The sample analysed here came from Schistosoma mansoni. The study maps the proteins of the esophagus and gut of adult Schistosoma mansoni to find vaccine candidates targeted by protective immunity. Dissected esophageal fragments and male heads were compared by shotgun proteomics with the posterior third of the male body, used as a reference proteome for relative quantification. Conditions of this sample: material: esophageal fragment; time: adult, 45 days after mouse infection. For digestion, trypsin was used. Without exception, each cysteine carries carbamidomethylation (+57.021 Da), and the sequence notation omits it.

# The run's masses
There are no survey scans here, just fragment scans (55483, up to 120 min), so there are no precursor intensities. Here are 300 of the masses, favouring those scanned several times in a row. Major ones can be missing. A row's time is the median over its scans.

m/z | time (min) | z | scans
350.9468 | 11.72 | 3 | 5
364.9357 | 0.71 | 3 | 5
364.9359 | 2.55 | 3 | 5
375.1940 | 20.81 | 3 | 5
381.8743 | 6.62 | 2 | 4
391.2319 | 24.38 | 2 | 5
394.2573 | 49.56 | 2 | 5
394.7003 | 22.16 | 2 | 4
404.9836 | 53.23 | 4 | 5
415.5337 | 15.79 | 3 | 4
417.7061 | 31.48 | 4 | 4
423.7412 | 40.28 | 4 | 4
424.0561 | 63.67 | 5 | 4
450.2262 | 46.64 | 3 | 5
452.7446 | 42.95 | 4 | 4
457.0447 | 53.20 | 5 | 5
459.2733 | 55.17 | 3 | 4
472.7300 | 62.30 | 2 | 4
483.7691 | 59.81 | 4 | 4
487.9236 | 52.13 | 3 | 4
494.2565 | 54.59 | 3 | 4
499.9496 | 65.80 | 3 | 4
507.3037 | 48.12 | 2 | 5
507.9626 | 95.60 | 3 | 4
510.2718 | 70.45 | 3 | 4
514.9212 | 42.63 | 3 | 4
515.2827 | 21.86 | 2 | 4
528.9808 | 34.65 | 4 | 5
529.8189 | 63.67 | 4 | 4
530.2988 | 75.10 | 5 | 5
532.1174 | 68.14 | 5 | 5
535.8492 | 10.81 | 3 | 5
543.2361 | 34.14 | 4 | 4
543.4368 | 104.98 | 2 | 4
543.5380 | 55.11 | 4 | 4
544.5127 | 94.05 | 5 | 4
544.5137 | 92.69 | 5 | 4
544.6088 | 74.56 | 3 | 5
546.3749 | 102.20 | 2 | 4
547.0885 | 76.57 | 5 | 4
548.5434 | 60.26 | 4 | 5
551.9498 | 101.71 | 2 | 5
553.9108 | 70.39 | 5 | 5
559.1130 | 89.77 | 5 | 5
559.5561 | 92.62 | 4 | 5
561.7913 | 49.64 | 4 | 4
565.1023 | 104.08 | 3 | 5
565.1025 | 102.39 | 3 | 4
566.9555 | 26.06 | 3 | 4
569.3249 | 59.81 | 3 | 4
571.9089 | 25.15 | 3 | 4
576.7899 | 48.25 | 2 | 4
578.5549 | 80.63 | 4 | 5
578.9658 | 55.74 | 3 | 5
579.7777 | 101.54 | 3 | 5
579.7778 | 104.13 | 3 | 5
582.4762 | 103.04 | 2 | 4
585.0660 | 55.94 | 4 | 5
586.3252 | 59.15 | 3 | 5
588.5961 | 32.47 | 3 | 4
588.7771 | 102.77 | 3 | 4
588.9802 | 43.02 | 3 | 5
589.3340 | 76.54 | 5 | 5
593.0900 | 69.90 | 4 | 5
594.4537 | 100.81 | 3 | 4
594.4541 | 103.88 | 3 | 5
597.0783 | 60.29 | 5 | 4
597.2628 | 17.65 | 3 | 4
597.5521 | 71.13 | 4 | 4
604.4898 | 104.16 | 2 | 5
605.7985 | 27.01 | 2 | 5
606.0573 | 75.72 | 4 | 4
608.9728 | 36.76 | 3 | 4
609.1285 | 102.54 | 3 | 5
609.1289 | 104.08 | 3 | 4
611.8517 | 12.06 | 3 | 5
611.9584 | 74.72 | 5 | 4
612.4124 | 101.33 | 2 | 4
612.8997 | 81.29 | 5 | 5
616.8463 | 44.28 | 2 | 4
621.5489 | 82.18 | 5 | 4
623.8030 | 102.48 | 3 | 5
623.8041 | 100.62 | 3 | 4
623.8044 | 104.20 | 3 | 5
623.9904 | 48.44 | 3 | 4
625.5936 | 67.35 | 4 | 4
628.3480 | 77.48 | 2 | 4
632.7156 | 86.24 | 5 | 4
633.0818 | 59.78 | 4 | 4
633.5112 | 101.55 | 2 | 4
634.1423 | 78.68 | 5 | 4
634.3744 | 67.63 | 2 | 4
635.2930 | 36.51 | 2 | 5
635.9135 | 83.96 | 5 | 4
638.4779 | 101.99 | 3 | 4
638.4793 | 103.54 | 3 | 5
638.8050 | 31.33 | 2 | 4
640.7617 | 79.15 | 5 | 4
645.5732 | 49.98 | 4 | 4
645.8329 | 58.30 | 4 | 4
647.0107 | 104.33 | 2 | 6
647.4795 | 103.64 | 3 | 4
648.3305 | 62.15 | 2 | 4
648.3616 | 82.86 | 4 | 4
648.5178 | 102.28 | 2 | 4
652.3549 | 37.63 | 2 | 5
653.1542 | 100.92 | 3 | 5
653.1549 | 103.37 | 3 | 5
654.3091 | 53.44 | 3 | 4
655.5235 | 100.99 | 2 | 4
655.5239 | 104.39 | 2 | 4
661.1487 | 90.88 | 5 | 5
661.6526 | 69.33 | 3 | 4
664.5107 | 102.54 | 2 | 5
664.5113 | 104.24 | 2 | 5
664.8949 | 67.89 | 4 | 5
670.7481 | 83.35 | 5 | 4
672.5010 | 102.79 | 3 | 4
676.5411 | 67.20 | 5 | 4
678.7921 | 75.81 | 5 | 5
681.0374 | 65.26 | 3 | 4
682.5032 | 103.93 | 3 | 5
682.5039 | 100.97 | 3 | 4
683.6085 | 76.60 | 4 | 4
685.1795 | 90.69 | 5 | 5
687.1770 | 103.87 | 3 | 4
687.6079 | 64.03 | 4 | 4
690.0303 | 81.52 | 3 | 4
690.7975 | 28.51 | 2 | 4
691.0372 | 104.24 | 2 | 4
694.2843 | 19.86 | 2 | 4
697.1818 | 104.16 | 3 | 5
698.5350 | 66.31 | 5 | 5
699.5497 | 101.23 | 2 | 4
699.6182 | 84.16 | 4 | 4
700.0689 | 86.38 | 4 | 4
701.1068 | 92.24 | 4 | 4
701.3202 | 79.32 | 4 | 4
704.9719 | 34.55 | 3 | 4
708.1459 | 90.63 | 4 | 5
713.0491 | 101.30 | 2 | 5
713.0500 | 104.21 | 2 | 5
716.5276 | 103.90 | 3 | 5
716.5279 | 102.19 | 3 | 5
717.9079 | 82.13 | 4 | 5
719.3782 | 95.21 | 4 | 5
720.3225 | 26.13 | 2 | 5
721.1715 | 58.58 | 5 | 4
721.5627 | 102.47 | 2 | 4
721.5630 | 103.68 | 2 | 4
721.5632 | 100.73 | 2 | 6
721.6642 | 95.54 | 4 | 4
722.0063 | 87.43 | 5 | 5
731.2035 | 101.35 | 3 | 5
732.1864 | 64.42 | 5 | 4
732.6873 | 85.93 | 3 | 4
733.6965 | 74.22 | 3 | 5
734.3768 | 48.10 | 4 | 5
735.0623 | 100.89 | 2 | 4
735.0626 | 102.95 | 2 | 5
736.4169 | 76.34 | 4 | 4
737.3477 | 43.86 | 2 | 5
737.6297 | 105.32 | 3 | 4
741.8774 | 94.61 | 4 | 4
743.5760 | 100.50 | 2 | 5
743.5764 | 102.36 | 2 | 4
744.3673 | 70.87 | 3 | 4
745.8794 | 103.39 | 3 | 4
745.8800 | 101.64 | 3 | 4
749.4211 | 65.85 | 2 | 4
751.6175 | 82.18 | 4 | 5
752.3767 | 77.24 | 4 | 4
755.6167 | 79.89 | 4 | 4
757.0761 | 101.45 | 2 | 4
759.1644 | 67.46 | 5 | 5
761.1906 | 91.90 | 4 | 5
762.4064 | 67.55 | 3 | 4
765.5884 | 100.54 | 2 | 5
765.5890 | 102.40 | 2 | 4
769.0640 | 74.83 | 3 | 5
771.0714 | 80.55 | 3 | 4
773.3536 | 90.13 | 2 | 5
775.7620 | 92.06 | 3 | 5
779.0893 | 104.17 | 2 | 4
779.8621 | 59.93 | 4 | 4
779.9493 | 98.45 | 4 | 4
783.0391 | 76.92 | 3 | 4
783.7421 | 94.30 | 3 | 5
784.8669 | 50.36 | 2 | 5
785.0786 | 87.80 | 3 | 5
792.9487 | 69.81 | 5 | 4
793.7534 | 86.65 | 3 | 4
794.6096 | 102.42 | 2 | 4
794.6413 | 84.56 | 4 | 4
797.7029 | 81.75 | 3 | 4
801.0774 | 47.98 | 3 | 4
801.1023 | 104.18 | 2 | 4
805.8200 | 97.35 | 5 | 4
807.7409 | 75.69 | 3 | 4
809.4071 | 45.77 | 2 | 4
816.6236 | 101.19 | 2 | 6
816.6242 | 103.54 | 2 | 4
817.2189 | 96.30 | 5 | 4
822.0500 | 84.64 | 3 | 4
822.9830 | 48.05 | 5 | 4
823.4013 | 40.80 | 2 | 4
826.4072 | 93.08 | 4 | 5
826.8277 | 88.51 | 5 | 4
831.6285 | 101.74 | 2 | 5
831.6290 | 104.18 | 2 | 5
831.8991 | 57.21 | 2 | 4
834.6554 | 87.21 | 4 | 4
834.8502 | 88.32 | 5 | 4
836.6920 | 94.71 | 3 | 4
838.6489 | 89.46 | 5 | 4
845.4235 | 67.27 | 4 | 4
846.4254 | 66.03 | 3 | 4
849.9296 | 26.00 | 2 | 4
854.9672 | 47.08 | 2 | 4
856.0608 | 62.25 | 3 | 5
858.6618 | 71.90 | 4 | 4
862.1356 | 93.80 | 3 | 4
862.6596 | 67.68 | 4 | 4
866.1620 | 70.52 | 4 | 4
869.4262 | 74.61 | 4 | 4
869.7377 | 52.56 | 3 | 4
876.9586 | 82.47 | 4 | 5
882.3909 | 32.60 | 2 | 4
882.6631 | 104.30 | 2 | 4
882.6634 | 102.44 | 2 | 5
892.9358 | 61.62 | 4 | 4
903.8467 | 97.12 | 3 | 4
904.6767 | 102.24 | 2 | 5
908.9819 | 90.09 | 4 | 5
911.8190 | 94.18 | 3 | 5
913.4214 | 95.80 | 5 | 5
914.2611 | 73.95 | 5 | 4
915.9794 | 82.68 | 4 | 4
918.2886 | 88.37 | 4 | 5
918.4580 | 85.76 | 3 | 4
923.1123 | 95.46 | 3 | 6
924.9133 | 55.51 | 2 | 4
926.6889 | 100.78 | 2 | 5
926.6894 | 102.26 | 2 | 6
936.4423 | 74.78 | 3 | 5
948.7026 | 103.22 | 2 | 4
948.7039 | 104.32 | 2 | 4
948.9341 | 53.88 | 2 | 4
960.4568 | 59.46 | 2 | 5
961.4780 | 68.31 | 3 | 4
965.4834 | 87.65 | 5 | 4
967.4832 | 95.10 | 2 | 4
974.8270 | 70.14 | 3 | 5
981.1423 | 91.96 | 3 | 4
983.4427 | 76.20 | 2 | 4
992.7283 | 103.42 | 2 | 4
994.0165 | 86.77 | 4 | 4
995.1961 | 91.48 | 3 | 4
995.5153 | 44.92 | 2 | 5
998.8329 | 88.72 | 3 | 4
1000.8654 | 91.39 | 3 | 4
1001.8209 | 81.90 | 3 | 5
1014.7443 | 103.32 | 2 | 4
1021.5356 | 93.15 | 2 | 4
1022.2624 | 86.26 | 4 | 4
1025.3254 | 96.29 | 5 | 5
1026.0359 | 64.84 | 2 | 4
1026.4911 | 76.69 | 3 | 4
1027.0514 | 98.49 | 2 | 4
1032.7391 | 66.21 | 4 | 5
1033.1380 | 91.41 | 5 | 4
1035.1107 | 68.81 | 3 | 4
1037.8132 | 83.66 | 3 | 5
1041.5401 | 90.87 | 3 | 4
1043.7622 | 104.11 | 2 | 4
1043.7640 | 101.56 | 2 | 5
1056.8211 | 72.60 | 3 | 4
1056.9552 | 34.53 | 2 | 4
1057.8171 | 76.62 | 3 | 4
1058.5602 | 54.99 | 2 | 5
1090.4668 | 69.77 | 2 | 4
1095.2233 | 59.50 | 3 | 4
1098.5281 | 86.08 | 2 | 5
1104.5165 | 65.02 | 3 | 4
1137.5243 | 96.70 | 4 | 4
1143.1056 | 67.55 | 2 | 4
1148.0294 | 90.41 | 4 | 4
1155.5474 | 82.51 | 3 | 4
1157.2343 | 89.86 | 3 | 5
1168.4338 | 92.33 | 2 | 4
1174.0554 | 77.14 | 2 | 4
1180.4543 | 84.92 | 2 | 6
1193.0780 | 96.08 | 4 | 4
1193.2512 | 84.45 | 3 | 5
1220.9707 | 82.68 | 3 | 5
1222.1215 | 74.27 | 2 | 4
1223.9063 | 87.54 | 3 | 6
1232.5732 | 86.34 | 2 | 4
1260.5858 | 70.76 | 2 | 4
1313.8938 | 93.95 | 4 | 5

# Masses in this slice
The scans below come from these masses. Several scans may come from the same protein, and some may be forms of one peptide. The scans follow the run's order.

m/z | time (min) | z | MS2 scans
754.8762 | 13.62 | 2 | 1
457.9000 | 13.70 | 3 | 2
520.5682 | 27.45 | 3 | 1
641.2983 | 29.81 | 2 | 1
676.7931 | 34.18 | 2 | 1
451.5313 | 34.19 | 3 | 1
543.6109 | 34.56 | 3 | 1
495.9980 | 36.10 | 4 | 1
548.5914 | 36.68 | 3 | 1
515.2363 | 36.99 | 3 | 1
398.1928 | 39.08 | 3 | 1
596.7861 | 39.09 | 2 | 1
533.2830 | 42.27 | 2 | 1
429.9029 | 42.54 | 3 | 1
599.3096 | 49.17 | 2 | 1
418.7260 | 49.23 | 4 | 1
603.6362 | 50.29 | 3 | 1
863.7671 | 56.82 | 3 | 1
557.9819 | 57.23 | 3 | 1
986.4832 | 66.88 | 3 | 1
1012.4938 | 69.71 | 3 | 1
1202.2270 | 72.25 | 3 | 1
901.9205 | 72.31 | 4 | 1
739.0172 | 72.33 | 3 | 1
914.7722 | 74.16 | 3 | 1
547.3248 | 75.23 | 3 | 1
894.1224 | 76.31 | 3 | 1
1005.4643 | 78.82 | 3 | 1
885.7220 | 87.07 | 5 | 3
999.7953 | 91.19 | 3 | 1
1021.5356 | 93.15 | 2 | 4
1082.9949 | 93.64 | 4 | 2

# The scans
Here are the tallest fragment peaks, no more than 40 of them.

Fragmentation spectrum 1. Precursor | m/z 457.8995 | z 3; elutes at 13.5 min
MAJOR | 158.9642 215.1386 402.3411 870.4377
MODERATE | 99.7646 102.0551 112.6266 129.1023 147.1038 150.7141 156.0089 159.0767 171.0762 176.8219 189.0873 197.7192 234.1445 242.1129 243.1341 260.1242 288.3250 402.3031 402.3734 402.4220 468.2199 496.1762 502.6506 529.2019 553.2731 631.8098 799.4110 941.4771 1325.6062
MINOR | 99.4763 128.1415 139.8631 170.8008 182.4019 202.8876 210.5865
Proposed sequence: LETSAAADKNHSK
How sure: 85%
Close rivals: none found
Identified fragments: a2 215.1386 | y8 870.4377 | y9 941.4771 | y7 799.4110 | TSA-H2O internal 242.1129 | y1-H2O 129.1023 | y4-NH3 468.2199 | E immonium 102.0551 | TSA internal 260.1242 | b2 243.1341 | y2 234.1445

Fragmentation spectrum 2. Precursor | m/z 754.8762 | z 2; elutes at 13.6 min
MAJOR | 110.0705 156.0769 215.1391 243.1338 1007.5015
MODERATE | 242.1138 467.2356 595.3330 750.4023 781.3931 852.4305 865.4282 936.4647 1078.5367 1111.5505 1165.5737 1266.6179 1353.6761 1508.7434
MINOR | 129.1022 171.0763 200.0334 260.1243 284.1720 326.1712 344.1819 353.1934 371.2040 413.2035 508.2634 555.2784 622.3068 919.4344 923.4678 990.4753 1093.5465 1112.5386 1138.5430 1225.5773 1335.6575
Compared with scan 1, this peptide measures about 137.06 Da heavier. Recurring here: scan 1's b2. Shifted by that mass: that scan's y2 to 371.2040 (y3 here), y7 to 936.4647 (y8 here), y8 to 1007.5015 (y9 here), y9 to 1078.5367 (y10 here).
Proposed sequence: LETSAAADKNHSKH
How sure: 99%
Close rivals: none found
Identified fragments: y1 156.0769 | y9 1007.5015 | b2 243.1338 | a2 215.1391 | H immonium 110.0705 | y8 936.4647 | b13 1353.6761 | y10 1078.5367 | y6 750.4023 | y12 1266.6179 | y7 865.4282 | y11 1165.5737 | parent 1508.7434 | KNHS internal 467.2356 | TSA-H2O internal 242.1138 | y4 508.2634 | b11 1138.5430 | y3-H2O 353.1934 | b3 344.1819 | y3 371.2040 | y2 284.1720 | b13-H2O 1335.6575 | y5 622.3068 | y9-NH3 990.4753 | TSA internal 260.1243 | b4-H2O 413.2035 | b12 1225.5773 | b3-H2O 326.1712 | b6-H2O 555.2784 | y8-NH3 919.4344

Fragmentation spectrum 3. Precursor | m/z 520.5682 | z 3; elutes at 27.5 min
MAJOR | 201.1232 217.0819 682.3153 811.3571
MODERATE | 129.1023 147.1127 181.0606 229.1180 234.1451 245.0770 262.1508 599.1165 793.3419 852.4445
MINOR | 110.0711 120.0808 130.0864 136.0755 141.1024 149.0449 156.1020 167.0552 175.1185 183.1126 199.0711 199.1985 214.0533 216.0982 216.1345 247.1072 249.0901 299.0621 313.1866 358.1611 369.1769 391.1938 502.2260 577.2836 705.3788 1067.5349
Proposed sequence: DETM[Oxidation]SQFKDEVSK
How sure: 99%
Close rivals: none found
Identified fragments: a2 217.0819 | y1-H2O 129.1023 | y2 234.1451 | y1 147.1127 | b2 245.0770 | y7 852.4445 | y5 577.2836 | y9 1067.5349 | y6 705.3788 | y1-NH3 130.0864 | F immonium 120.0808 | y2-H2O 216.1345
Another precursor seems to contribute: DLEYQESR, 2+, precursor 520.24. Ions: y1 175.1185 | b2 229.1180 | y2 262.1508 | b3 358.1611 | y3 391.1938 | y5 682.3153 | y6 811.3571

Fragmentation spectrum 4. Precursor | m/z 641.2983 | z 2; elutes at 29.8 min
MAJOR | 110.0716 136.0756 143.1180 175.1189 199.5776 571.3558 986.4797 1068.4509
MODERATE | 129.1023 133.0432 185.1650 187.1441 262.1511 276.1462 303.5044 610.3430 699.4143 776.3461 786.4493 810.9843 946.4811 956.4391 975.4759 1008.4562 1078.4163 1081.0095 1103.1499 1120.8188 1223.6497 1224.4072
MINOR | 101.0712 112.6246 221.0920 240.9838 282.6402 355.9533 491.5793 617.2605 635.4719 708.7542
Proposed sequence: YGDCSQPVISR
How sure: 99%
Close rivals: none found
Identified fragments: y5 571.3558 | Y immonium 136.0756 | y1 175.1189 | y8 946.4811 | y7 786.4493 | y2 262.1511 | y6 699.4143 | C(cam) immonium 133.0432 | b2 221.0920 | Q immonium 101.0712

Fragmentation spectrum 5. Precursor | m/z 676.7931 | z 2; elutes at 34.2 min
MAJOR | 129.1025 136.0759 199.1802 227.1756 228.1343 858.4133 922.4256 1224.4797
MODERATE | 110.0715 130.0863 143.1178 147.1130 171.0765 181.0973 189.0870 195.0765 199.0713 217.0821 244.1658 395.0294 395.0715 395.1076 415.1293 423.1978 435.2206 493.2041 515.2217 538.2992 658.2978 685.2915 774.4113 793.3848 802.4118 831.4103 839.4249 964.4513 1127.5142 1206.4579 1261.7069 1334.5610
Proposed sequence: TDYDSLMDQHK
How sure: 90%
Close rivals: none found
Identified fragments: Y immonium 136.0759 | y1-H2O 129.1025 | y7 858.4133 | b2 217.0821 | H immonium 110.0715 | y1 147.1130 | a2 189.0870 | b2-H2O 199.0713 | y1-NH3 130.0863 | y5 658.2978

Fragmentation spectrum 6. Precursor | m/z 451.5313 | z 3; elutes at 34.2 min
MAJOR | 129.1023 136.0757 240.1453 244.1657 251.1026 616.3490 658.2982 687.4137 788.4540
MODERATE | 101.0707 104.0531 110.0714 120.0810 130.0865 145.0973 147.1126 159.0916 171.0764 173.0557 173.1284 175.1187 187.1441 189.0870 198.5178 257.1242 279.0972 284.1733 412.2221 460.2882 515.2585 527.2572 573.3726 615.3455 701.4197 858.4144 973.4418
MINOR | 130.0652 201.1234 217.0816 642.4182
The same neutral mass as scan 5, in a different charge state and at about the same time. Shared peaks include that scan's b2, y1, y5 and y7.
Proposed sequence: TDYDSLMDQHK
How sure: 99%
Close rivals: none found
Identified fragments: Y immonium 136.0757 | y1-H2O 129.1023 | y5 658.2982 | y4 527.2572 | y1 147.1126 | H immonium 110.0714 | y8 973.4418 | y7 858.4144 | y1-NH3 130.0865 | y2 284.1733 | M immonium 104.0531 | a2 189.0870 | Q immonium 101.0707 | b2 217.0816

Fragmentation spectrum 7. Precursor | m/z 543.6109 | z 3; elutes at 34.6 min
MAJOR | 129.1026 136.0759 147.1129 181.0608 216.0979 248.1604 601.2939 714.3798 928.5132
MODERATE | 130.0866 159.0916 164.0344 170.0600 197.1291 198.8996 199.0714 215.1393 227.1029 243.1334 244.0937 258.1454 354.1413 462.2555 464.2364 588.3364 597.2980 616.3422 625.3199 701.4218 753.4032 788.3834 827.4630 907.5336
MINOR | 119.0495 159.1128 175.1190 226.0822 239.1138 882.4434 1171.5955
Proposed sequence: SQLENETLLHTDTK
How sure: 99%
Close rivals: none found
Identified fragments: b2 216.0979 | y2 248.1604 | y1-H2O 129.1026 | y5 601.2939 | y1 147.1129 | y8 928.5132 | y6 714.3798 | y7 827.4630 | y4 464.2364 | y1-NH3 130.0866 | b2-NH3 199.0714 | HTD internal 354.1413 | y10 1171.5955

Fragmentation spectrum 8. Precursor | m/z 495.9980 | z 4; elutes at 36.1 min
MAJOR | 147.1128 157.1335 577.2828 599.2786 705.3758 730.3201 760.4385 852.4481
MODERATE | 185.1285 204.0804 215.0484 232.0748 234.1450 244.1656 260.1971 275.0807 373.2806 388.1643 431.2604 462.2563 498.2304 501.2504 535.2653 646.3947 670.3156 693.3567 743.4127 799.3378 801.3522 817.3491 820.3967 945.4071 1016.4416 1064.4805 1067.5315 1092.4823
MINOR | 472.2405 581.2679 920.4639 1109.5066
Relative to scan 3, the neutral mass is about 421.28 Da heavier. Shared peaks include that scan's y1, y2, y5, y6, y7 and y9.
Proposed sequence: IAPRDETMSQFKDEVSK
How sure: 99%
Close rivals: none found
Identified fragments: y1 147.1128 | a2 157.1335 | y6 705.3758 | y7 852.4481 | PRDET internal 599.2786 | y5 577.2828 | PRDETM internal 730.3201 | y2 234.1450 | b2 185.1285 | PRDE internal 498.2304 | y9 1067.5315 | y4 462.2563 | KDEV internal 472.2405
Another precursor seems to contribute: ACNCLLLK, 2+, precursor 496.26. Ions: b2 232.0748 | y2 260.1971 | y3 373.2806 | y5 646.3947 | y6 760.4385 | y7 920.4639

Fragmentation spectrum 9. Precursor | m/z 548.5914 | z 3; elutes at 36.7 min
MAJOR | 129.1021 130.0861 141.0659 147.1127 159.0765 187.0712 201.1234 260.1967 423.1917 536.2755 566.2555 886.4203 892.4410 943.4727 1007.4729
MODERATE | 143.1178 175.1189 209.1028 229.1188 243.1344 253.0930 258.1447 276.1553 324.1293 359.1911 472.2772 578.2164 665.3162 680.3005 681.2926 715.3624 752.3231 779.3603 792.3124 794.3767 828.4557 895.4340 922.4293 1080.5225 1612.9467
Proposed sequence: ADIEAHDINELM[Oxidation]EK
How sure: 99%
Close rivals: none found
Identified fragments: y1-H2O 129.1021 | y8-CH4SO 943.4727 | y1 147.1127 | y8 1007.4729 | y1-NH3 130.0861 | a2 159.0765 | b2 187.0712 | y3 423.1917 | y4 536.2755 | y7 892.4410 | y6-CH4SO 715.3624 | y3-CH4SO 359.1911 | y6 779.3603 | y2-H2O 258.1447 | AHD internal 324.1293 | y2 276.1553 | y4-CH4SO 472.2772 | b7 752.3231 | y5 665.3162

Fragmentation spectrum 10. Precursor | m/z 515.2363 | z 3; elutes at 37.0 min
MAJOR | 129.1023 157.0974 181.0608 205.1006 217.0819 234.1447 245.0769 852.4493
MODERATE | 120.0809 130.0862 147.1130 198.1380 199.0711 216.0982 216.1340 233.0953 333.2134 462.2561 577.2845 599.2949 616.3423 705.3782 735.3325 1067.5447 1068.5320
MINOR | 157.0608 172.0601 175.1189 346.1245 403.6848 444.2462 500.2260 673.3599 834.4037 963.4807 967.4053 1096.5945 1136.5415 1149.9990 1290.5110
Compared with scan 3, the neutral mass is about 16.00 Da lighter. The peaks in common include that scan's b2, y1, y2, y5, y6, y7 and y9.
Proposed sequence: DETMSQFKDEVSK
How sure: 99%
Close rivals: none found
Identified fragments: a2 217.0819 | y7 852.4493 | y1-H2O 129.1023 | b2 245.0769 | y2 234.1447 | TM-CO internal 205.1006 | y1 147.1130 | y9 1067.5447 | y6 705.3782 | y1-NH3 130.0862 | y5 577.2845 | y2-H2O 216.1340 | TM internal 233.0953 | SQ internal 216.0982 | F immonium 120.0809 | y4 462.2561 | y3 333.2134 | b3 346.1245 | y4-H2O 444.2462 | y8-NH3 963.4807

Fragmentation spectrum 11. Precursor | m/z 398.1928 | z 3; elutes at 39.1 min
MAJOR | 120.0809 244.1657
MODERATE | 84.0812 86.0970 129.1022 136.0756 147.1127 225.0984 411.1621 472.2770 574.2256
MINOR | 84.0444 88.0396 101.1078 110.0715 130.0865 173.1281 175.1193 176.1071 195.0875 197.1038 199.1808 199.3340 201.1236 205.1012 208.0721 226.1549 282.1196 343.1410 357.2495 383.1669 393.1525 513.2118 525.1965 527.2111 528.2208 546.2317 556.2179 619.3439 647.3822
Proposed sequence: SHGEYFDLPK
How sure: 99%
Close rivals: none found
Identified fragments: F immonium 120.0809 | y2 244.1657 | Y immonium 136.0756 | b4 411.1621 | b2 225.0984 | y4 472.2770 | L/I immonium 86.0970 | y1-H2O 129.1022 | b5 574.2256 | K-NH3 immonium 84.0812 | y1 147.1127 | y2-H2O 226.1549 | b3 282.1196 | y3 357.2495 | a5 546.2317 | y1-NH3 130.0865 | H immonium 110.0715 | a4 383.1669 | y5 619.3439 | b5-H2O 556.2179 | HG internal 195.0875 | K immonium 101.1078 | D immonium 88.0396 | a2 197.1038 | b4-H2O 393.1525 | E-H2O immonium 84.0444

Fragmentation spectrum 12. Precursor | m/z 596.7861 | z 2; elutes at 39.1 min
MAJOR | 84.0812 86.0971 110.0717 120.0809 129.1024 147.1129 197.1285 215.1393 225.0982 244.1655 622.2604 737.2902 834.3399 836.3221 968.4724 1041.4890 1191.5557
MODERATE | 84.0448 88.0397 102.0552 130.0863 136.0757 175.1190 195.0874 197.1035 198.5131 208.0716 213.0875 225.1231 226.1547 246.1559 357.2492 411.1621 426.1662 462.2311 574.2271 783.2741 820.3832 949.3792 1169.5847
The same neutral mass as scan 11, at another charge and at about the same time. Shared peaks include that scan's b2, b4, b5, y1, y2 and y3.
Proposed sequence: SHGEYFDLPK
How sure: 99%
Close rivals: none found
Identified fragments: y2 244.1655 | L/I immonium 86.0971 | b2 225.0982 | y8 968.4724 | y1-H2O 129.1024 | K-NH3 immonium 84.0812 | b7 836.3221 | y1 147.1129 | F immonium 120.0809 | H immonium 110.0717 | y2-H2O 226.1547 | a2 197.1035 | E immonium 102.0552 | YFD internal 426.1662 | E-H2O immonium 84.0448 | y3 357.2492 | Y immonium 136.0757 | HG internal 195.0874 | D immonium 88.0397 | y1-NH3 130.0863 | b5 574.2271 | b4 411.1621

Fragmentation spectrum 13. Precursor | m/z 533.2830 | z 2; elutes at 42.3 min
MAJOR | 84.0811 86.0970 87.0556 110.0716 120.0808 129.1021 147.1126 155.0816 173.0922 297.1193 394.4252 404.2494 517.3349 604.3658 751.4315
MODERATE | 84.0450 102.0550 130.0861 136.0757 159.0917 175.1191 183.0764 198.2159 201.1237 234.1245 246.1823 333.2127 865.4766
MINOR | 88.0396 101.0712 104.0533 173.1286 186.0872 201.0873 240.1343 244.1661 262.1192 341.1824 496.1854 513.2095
Proposed sequence: EANFSLASVK
How sure: 99%
Close rivals: none found
Identified fragments: L/I immonium 86.0970 | y6 604.3658 | F immonium 120.0808 | y4 404.2494 | b3-H2O 297.1193 | y1 147.1126 | y1-H2O 129.1021 | y7 751.4315 | y5 517.3349 | a2 173.0922 | K-NH3 immonium 84.0811 | N immonium 87.0556 | a1 102.0550 | y3 333.2127 | b2-H2O 183.0764 | E-H2O immonium 84.0450 | y1-NH3 130.0861 | y8 865.4766 | y2 246.1823 | NF-CO internal 234.1245 | SL internal 201.1237 | AN internal 186.0872 | NF internal 262.1192 | b2 201.0873 | SL-CO internal 173.1286

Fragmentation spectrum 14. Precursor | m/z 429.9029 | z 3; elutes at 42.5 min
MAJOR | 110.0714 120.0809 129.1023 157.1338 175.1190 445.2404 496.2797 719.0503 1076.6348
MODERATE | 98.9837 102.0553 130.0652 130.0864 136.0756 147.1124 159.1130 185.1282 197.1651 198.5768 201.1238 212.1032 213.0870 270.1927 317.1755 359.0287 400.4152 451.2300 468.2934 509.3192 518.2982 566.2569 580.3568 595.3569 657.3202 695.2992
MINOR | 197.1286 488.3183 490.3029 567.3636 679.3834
Proposed sequence: KIFEIPDPNSK
How sure: 90%
Close rivals: none found
Identified fragments: y4 445.2404 | y1-H2O 129.1023 | F immonium 120.0809 | b4 518.2982 | y1 147.1124 | y6 657.3202 | E immonium 102.0553 | y1-NH3 130.0864 | a4 490.3029
Another precursor seems to contribute: RLPEVEDFER, 3+, precursor 430.55. Ions: y1 175.1190 | b2 270.1927 | y3 451.2300 | y4 566.2569 | b5 595.3569 | y5 695.2992

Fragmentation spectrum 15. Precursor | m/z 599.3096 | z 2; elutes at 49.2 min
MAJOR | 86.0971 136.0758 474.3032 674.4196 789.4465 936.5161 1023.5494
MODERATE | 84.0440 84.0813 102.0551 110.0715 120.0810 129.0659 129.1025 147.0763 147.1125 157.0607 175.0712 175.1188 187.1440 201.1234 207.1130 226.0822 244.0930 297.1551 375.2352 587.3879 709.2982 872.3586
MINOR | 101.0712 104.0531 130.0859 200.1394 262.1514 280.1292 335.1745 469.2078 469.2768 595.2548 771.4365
Proposed sequence: SSSFDSLVISR
How sure: 99%
Close rivals: none found
Identified fragments: y7 789.4465 | y6 674.4196 | L/I immonium 86.0971 | y9 1023.5494 | y8 936.5161 | y4 474.3032 | F immonium 120.0810 | y3 375.2352 | b3-H2O 244.0930 | a2 147.0763 | y1 175.1188 | b2 175.0712 | y5 587.3879 | SL internal 201.1234 | b2-H2O 157.0607 | y7-H2O 771.4365 | y2 262.1514

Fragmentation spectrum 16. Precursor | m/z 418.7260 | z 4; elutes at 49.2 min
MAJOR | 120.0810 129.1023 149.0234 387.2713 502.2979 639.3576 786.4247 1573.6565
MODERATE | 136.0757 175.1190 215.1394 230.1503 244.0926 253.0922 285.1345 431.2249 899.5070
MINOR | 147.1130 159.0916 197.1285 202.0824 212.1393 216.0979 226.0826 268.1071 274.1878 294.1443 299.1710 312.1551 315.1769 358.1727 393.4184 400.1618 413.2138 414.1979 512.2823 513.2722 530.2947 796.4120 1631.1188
Proposed sequence: TKSNVNEIFHDLVR
How sure: 98%
Close rivals: none found
Identified fragments: y6 786.4247 | y5 639.3576 | y4 502.2979 | F immonium 120.0810 | y3 387.2713 | y1 175.1190 | b4 431.2249 | FH internal 285.1345 | y7 899.5070 | NE internal 244.0926 | b2 230.1503 | HD internal 253.0922 | SN internal 202.0824 | NE-H2O internal 226.0826 | NE-CO internal 216.0979 | b4-NH3 414.1979 | y2 274.1878 | b2-H2O 212.1393 | FHD internal 400.1618 | b5-NH3 513.2722 | b5 530.2947 | b5-H2O 512.2823 | b3-H2O 299.1710 | b4-H2O 413.2138

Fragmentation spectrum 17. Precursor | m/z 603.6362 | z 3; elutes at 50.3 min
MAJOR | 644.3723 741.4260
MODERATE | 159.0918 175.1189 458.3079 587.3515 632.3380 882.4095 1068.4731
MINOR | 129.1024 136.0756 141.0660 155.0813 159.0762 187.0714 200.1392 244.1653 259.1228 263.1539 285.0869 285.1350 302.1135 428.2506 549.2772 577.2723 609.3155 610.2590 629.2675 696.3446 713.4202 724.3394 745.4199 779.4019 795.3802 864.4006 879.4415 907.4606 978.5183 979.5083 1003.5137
Proposed sequence: ADGPVHFASADPGEGLLR
How sure: 99%
Close rivals: none found
Identified fragments: y7 741.4260 | y6 644.3723 | y4 458.3079 | b9 882.4095 | y5 587.3515 | b11 1068.4731 | y1 175.1189 | a2 159.0762 | b7 724.3394 | GP internal 155.0813 | b2 187.0714 | b8 795.3802 | b9-H2O 864.4006 | b6 577.2723 | a7 696.3446 | HF internal 285.1350 | a6 549.2772

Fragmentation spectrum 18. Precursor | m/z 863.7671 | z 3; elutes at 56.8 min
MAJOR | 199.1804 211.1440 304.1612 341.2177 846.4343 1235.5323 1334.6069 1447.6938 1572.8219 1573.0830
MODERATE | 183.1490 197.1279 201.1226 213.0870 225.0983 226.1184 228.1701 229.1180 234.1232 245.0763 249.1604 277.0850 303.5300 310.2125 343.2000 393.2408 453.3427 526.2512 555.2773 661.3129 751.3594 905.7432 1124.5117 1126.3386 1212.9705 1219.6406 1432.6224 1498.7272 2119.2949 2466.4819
Proposed sequence: VKDVDEFPLVLVGNKCDLEDER
How sure: 90%
Close rivals: none found
Identified fragments: y2 304.1612 | y10 1235.5323 | y12 1447.6938 | y11 1334.6069 | b2-NH3 211.1440 | b3 343.2000 | b2 228.1701 | PLV internal 310.2125 | y5 661.3129

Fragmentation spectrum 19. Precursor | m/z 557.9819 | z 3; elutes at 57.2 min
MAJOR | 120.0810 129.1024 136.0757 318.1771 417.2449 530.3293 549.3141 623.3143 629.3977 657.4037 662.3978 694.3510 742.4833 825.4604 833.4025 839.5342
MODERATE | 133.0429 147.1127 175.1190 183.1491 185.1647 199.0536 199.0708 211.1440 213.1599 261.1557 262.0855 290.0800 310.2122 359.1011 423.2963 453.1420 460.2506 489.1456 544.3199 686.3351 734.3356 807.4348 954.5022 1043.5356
Against scan 18, the neutral mass is about 917.36 Da lighter. Moved by the same mass: scan 18's y10 to 318.1771 (y3 here), y11 to 417.2449 (y4 here), y12 to 530.3293 (y5 here).
Proposed sequence: VKDVDEFPLVLVGNK
How sure: 99%
Close rivals: none found
Identified fragments: F immonium 120.0810 | y6 629.3977 | b7 833.4025 | y5 530.3293 | y4 417.2449 | y8 839.5342 | y1-H2O 129.1024 | y3 318.1771 | y7 742.4833 | b2-NH3 211.1440 | LV-CO internal 185.1647 | b6 686.3351 | LV internal 213.1599 | b9 1043.5356 | PLV internal 310.2122 | y2 261.1557 | PLVL internal 423.2963 | y1 147.1127
Another precursor seems to contribute: CEYLNLFR, 2+, precursor 557.77. Ions: y1 175.1190 | b2 290.0800 | b3 453.1420 | y4 549.3141 | y5 662.3978 | y6 825.4604 | y7 954.5022

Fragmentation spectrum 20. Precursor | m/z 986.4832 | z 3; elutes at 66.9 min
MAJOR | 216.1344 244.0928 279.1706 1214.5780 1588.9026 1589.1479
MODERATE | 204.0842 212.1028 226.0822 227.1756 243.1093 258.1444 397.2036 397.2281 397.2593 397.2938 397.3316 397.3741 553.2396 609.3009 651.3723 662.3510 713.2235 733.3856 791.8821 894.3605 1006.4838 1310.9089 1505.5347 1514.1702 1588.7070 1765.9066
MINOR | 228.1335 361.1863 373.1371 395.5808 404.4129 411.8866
Proposed sequence: SKGFELASADHAPNILNQDENEGQILF
How sure: 90%
Close rivals: none found
Identified fragments: b12 1214.5780 | y2 279.1706 | b2 216.1344 | b10 1006.4838 | b7 733.3856 | b6 662.3510 | QDE internal 373.1371

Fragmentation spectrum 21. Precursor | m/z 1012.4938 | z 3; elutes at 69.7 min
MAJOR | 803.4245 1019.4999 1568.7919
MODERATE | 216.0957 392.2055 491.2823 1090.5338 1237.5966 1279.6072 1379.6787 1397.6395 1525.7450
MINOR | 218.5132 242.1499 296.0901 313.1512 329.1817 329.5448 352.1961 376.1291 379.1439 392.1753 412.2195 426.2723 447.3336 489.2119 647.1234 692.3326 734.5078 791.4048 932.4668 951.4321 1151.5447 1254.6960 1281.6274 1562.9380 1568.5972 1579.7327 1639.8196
Proposed sequence: SQIMQPHSELQVFLCFASEPSQVSSAK
How sure: 90%
Close rivals: none found
Identified fragments: y8 803.4245 | y10 1019.4999 | y11 1090.5338 | b2 216.0957 | b11 1279.6072 | y12 1237.5966 | y13 1397.6395 | b13 1525.7450 | y5 491.2823 | b3 329.1817 | PHSELQ internal 692.3326 | y9 932.4668 | PSQ internal 313.1512 | b10 1151.5447 | CFA internal 379.1439 | PSQV internal 412.2195 | QI internal 242.1499

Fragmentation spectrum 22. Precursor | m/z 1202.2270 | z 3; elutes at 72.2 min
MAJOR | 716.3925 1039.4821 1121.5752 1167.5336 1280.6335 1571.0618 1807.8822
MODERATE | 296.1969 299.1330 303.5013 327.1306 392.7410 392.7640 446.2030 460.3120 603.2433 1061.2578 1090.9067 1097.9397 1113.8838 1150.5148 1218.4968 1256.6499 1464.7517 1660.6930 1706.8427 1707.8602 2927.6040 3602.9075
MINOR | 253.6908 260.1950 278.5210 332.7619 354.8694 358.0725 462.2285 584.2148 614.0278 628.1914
Proposed sequence: [Gln->pyro-Glu]-QQSFESYLHDVDLDHTGANAIIQCYPLTTER
How sure: 90%
Close rivals: none found
Identified fragments: y10 1280.6335 | y9 1167.5336 | y8 1039.4821 | y6 716.3925 | y16 1807.8822 | y15+i 1707.8602 | b5 603.2433 | b14 1660.6930 | y15 1706.8427 | b10 1218.4968 | b3 327.1306 | y12 1464.7517 | y9-NH3 1150.5148 | a3 299.1330

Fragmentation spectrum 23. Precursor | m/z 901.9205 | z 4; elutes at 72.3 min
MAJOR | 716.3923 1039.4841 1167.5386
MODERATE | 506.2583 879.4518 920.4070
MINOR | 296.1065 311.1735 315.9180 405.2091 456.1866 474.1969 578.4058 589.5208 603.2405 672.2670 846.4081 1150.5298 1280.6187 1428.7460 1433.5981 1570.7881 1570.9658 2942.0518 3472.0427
Same neutral mass as scan 22, in a different charge state and at about the same time. Shared peaks include that scan's b5, y6, y8, y9 and y10.
Proposed sequence: [Gln->pyro-Glu]-QQSFESYLHDVDLDHTGANAIIQCYPLTTER
How sure: 90%
Close rivals: none found
Identified fragments: y6 716.3923 | y8 1039.4841 | y9 1167.5386 | y7 879.4518 | y4 506.2583 | b6-H2O 672.2670 | b4 474.1969 | y10 1280.6187 | y9-NH3 1150.5298 | b4-H2O 456.1866 | b5 603.2405 | y3 405.2091

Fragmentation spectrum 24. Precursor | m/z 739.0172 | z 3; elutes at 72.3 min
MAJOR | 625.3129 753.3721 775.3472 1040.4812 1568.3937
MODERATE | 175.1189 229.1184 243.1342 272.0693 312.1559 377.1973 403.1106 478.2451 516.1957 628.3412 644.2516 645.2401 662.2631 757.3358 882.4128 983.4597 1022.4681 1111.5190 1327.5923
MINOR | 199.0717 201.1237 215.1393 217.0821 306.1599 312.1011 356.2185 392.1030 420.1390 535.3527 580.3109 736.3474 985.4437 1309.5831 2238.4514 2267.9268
Proposed sequence: QCMLEILDTAGTEQFTAMR
How sure: 90%
Close rivals: none found
Identified fragments: y9 1040.4812 | y6 753.3721 | b6 775.3472 | y5 625.3129 | y7 882.4128 | y9-H2O 1022.4681 | y4 478.2451 | b5-H2O 644.2516 | b5 662.2631 | b3-NH3 403.1106 | b6-H2O 757.3358 | y1 175.1189 | b2-NH3 272.0693 | y10 1111.5190 | b5-NH3 645.2401 | b4-NH3 516.1957 | y8 983.4597 | y12 1327.5923 | LD internal 229.1184 | LE internal 243.1342 | y3 377.1973 | y12-H2O 1309.5831 | y6-NH3 736.3474 | DT-H2O internal 199.0717 | LD-CO internal 201.1237 | b8-H2O 985.4437 | LE-CO internal 215.1393 | y2 306.1599 | b3 420.1390 | LEI internal 356.2185 | DT internal 217.0821

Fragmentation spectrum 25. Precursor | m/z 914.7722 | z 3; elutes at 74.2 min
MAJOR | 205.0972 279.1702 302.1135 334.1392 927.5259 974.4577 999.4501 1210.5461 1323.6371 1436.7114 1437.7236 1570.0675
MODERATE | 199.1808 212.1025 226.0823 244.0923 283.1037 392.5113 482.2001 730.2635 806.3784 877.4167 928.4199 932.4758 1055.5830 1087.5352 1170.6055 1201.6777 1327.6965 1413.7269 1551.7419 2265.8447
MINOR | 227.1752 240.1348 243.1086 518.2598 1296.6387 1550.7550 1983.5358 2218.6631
Compared with scan 20, this peptide measures about 215.13 Da lighter. The peaks in common include scan 20's y2. Moved by the same mass: scan 20's b7 to 518.2598 (b5 here), b12 to 999.4501 (b10 here).
Proposed sequence: GFELASADHAPNILNQDENEGQILF
How sure: 90%
Close rivals: none found
Identified fragments: b12 1210.5461 | b10 999.4501 | y2 279.1702 | b13 1323.6371 | b14+i 1437.7236 | b2 205.0972 | b3 334.1392 | b14 1436.7114 | QD internal 244.0923 | PN internal 212.1025 | IL-CO internal 199.1808 | b9 928.4199 | IL internal 227.1752 | NQ internal 243.1086 | b5 518.2598 | b15 1550.7550

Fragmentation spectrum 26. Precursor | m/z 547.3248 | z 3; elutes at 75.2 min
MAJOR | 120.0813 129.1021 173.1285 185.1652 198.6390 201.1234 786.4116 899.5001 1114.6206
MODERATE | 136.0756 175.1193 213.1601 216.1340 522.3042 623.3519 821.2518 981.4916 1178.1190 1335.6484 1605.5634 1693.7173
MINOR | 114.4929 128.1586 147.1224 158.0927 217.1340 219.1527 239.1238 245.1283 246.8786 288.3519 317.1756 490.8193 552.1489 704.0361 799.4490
Proposed sequence: not identified

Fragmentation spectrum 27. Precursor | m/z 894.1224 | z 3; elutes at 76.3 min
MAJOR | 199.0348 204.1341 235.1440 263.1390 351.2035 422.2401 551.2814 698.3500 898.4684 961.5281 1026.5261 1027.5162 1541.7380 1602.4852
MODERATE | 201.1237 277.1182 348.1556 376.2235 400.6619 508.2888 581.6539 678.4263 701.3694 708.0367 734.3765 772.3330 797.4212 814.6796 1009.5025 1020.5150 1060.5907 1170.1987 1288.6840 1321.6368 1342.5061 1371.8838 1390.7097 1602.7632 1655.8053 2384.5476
Proposed sequence: VYIASVHPELTESDIQTVFEAFGK
How sure: 90%
Close rivals: none found
Identified fragments: a2 235.1440 | b2 263.1390 | y8 898.4684 | y6 698.3500 | b14 1541.7380 | y9 1026.5261 | y2 204.1341 | y4 422.2401 | y3 351.2035 | y5 551.2814 | y9-NH3 1009.5025 | y7 797.4212 | FEA internal 348.1556 | b3 376.2235 | FE internal 277.1182 | TV internal 201.1237

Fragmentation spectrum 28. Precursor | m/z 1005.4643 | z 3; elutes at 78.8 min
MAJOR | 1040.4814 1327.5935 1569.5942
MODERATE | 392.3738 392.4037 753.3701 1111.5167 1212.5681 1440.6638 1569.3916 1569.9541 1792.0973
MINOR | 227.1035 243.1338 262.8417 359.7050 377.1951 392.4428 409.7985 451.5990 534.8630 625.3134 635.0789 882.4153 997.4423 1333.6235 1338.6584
Relative to scan 24, the neutral mass is about 799.34 Da heavier. Shared peaks include scan 24's y3, y5, y6, y7, y9, y10 and y12.
Proposed sequence: QVEIDSQQCMLEILDTAGTEQFTAMR
How sure: 90%
Close rivals: none found
Identified fragments: y9 1040.4814 | y12 1327.5935 | y11 1212.5681 | y10 1111.5167 | y13 1440.6638 | y6 753.3701 | y3 377.1951 | EI internal 243.1338 | y5 625.3134 | y7 882.4153

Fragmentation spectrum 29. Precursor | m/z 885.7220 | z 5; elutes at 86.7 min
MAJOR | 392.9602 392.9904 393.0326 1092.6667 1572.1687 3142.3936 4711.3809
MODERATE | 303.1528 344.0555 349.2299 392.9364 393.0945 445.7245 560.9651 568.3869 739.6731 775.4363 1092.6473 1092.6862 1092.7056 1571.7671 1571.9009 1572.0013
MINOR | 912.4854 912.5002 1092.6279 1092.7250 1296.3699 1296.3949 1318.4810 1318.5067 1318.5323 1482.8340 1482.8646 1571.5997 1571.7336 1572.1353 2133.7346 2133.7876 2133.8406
Proposed sequence: not identified

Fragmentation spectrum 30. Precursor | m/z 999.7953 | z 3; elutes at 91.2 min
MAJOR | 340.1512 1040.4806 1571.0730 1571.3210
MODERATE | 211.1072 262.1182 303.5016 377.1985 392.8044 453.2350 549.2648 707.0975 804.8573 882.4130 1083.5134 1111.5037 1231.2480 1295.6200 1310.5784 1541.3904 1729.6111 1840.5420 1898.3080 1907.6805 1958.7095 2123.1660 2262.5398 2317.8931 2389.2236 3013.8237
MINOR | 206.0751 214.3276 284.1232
Against scan 28, the neutral mass is about 17.01 Da lighter. The peaks in common include that scan's y3, y7, y9 and y10.
Proposed sequence: [Gln->pyro-Glu]-QVEIDSQQCMLEILDTAGTEQFTAMR
How sure: 90%
Close rivals: none found
Identified fragments: y9 1040.4806 | b3 340.1512 | y12-NH3 1310.5784 | y7 882.4130 | y10 1111.5037 | b4 453.2350 | b2 211.1072 | y3 377.1985

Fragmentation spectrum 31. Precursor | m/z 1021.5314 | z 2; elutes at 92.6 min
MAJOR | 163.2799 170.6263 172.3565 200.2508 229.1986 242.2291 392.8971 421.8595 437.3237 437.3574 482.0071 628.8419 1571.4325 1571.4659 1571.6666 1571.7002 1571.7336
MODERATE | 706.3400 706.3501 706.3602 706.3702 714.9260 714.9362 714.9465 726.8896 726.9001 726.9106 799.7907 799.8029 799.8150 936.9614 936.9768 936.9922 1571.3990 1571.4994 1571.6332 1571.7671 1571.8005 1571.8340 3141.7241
Proposed sequence: no reliable match

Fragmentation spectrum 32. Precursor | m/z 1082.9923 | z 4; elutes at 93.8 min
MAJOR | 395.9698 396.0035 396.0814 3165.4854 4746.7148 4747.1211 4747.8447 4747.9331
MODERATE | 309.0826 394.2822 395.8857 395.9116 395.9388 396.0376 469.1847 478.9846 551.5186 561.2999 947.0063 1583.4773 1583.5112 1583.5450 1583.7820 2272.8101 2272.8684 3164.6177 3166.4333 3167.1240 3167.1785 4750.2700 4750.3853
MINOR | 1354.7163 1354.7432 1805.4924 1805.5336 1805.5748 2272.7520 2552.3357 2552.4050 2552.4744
Proposed sequence: no confident match

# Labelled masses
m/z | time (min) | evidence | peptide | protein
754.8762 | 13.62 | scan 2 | LETSAAADKNHSKH | Cofilin (G4LZY0)
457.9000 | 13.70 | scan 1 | LETSAAADKNHSK | Cofilin (G4LZY0)
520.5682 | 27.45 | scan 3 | DETM[Oxidation]SQFKDEVSK | Cofilin (G4LZY0)
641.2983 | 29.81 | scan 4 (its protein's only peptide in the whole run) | YGDCSQPVISR | protein-tyrosine-phosphatase (A0A5K4FB45) (rests on one peptide)
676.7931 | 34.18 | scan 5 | TDYDSLMDQHK | LTD domain-containing protein (A0A5K4FB57)
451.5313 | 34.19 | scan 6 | TDYDSLMDQHK | LTD domain-containing protein (A0A5K4FB57)
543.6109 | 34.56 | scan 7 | SQLENETLLHTDTK | LTD domain-containing protein (A0A5K4FB57)
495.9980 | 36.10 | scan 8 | IAPRDETMSQFKDEVSK | Cofilin (G4LZY0)
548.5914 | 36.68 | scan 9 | ADIEAHDINELM[Oxidation]EK | Cofilin (G4LZY0)
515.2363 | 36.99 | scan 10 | DETMSQFKDEVSK | Cofilin (G4LZY0)
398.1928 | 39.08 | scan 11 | SHGEYFDLPK | LTD domain-containing protein (A0A5K4FB57)
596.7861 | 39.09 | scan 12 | SHGEYFDLPK | LTD domain-containing protein (A0A5K4FB57)
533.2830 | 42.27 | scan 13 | EANFSLASVK | Putative atp synthase subunit d (G4VGY6)
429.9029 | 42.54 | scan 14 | KIFEIPDPNSK | LTD domain-containing protein (A0A5K4FB57)
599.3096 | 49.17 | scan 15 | SSSFDSLVISR | LTD domain-containing protein (A0A5K4FB57)
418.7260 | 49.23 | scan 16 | TKSNVNEIFHDLVR | small monomeric GTPase (G4VFV4)
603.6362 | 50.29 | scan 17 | ADGPVHFASADPGEGLLR | LTD domain-containing protein (A0A5K4FB57)
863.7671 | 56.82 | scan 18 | VKDVDEFPLVLVGNKCDLEDER | small monomeric GTPase (G4VFV4)
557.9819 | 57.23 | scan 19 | VKDVDEFPLVLVGNK | small monomeric GTPase (G4VFV4)
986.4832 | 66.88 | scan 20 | SKGFELASADHAPNILNQDENEGQILF | Putative atp synthase subunit d (G4VGY6)
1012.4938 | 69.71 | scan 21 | SQIMQPHSELQVFLCFASEPSQVSSAK | LTD domain-containing protein (A0A5K4FB57)
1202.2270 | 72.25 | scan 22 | [Gln->pyro-Glu]-QQSFESYLHDVDLDHTGANAIIQCYPLTTER | LTD domain-containing protein (A0A5K4FB57)
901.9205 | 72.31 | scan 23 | [Gln->pyro-Glu]-QQSFESYLHDVDLDHTGANAIIQCYPLTTER | LTD domain-containing protein (A0A5K4FB57)
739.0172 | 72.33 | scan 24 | QCMLEILDTAGTEQFTAMR | small monomeric GTPase (G4VFV4)
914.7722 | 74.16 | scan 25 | GFELASADHAPNILNQDENEGQILF | Putative atp synthase subunit d (G4VGY6)
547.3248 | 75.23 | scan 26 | no label | -
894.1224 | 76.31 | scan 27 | VYIASVHPELTESDIQTVFEAFGK | Fuse-binding protein-interacting repressor siahbp1, putative (G4LVJ1)
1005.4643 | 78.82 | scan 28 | QVEIDSQQCMLEILDTAGTEQFTAMR | small monomeric GTPase (G4VFV4)
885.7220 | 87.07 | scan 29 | no label | -
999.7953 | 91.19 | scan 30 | [Gln->pyro-Glu]-QVEIDSQQCMLEILDTAGTEQFTAMR | small monomeric GTPase (G4VFV4)
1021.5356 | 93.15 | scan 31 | no label | -
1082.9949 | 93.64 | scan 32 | no label | -

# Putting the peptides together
- Scans 1, 2, 3, 8, 9 and 10: 5 peptides of Cofilin (G4LZY0). These scans cover residues 41-57 and 113-140 of its 140 residues.
- Scans 5, 6, 7, 11, 12, 14, 15, 17, 21, 22 and 23: 8 peptides of LTD domain-containing protein (A0A5K4FB57). These scans cover residues 35-45, 172-182, 186-199, 431-472, 505-522, 559-585 and 699-708 of its 739 residues.
- Scans 13, 20 and 25: 3 peptides of Putative atp synthase subunit d (G4VGY6). These scans cover residues 65-74 and 224-250 of its 250 residues.
- Scans 16, 18, 19, 24, 28 and 30: 5 peptides of small monomeric GTPase (G4VFV4). These scans cover residues 43-68, 103-124 and 149-162 of its 184 residues.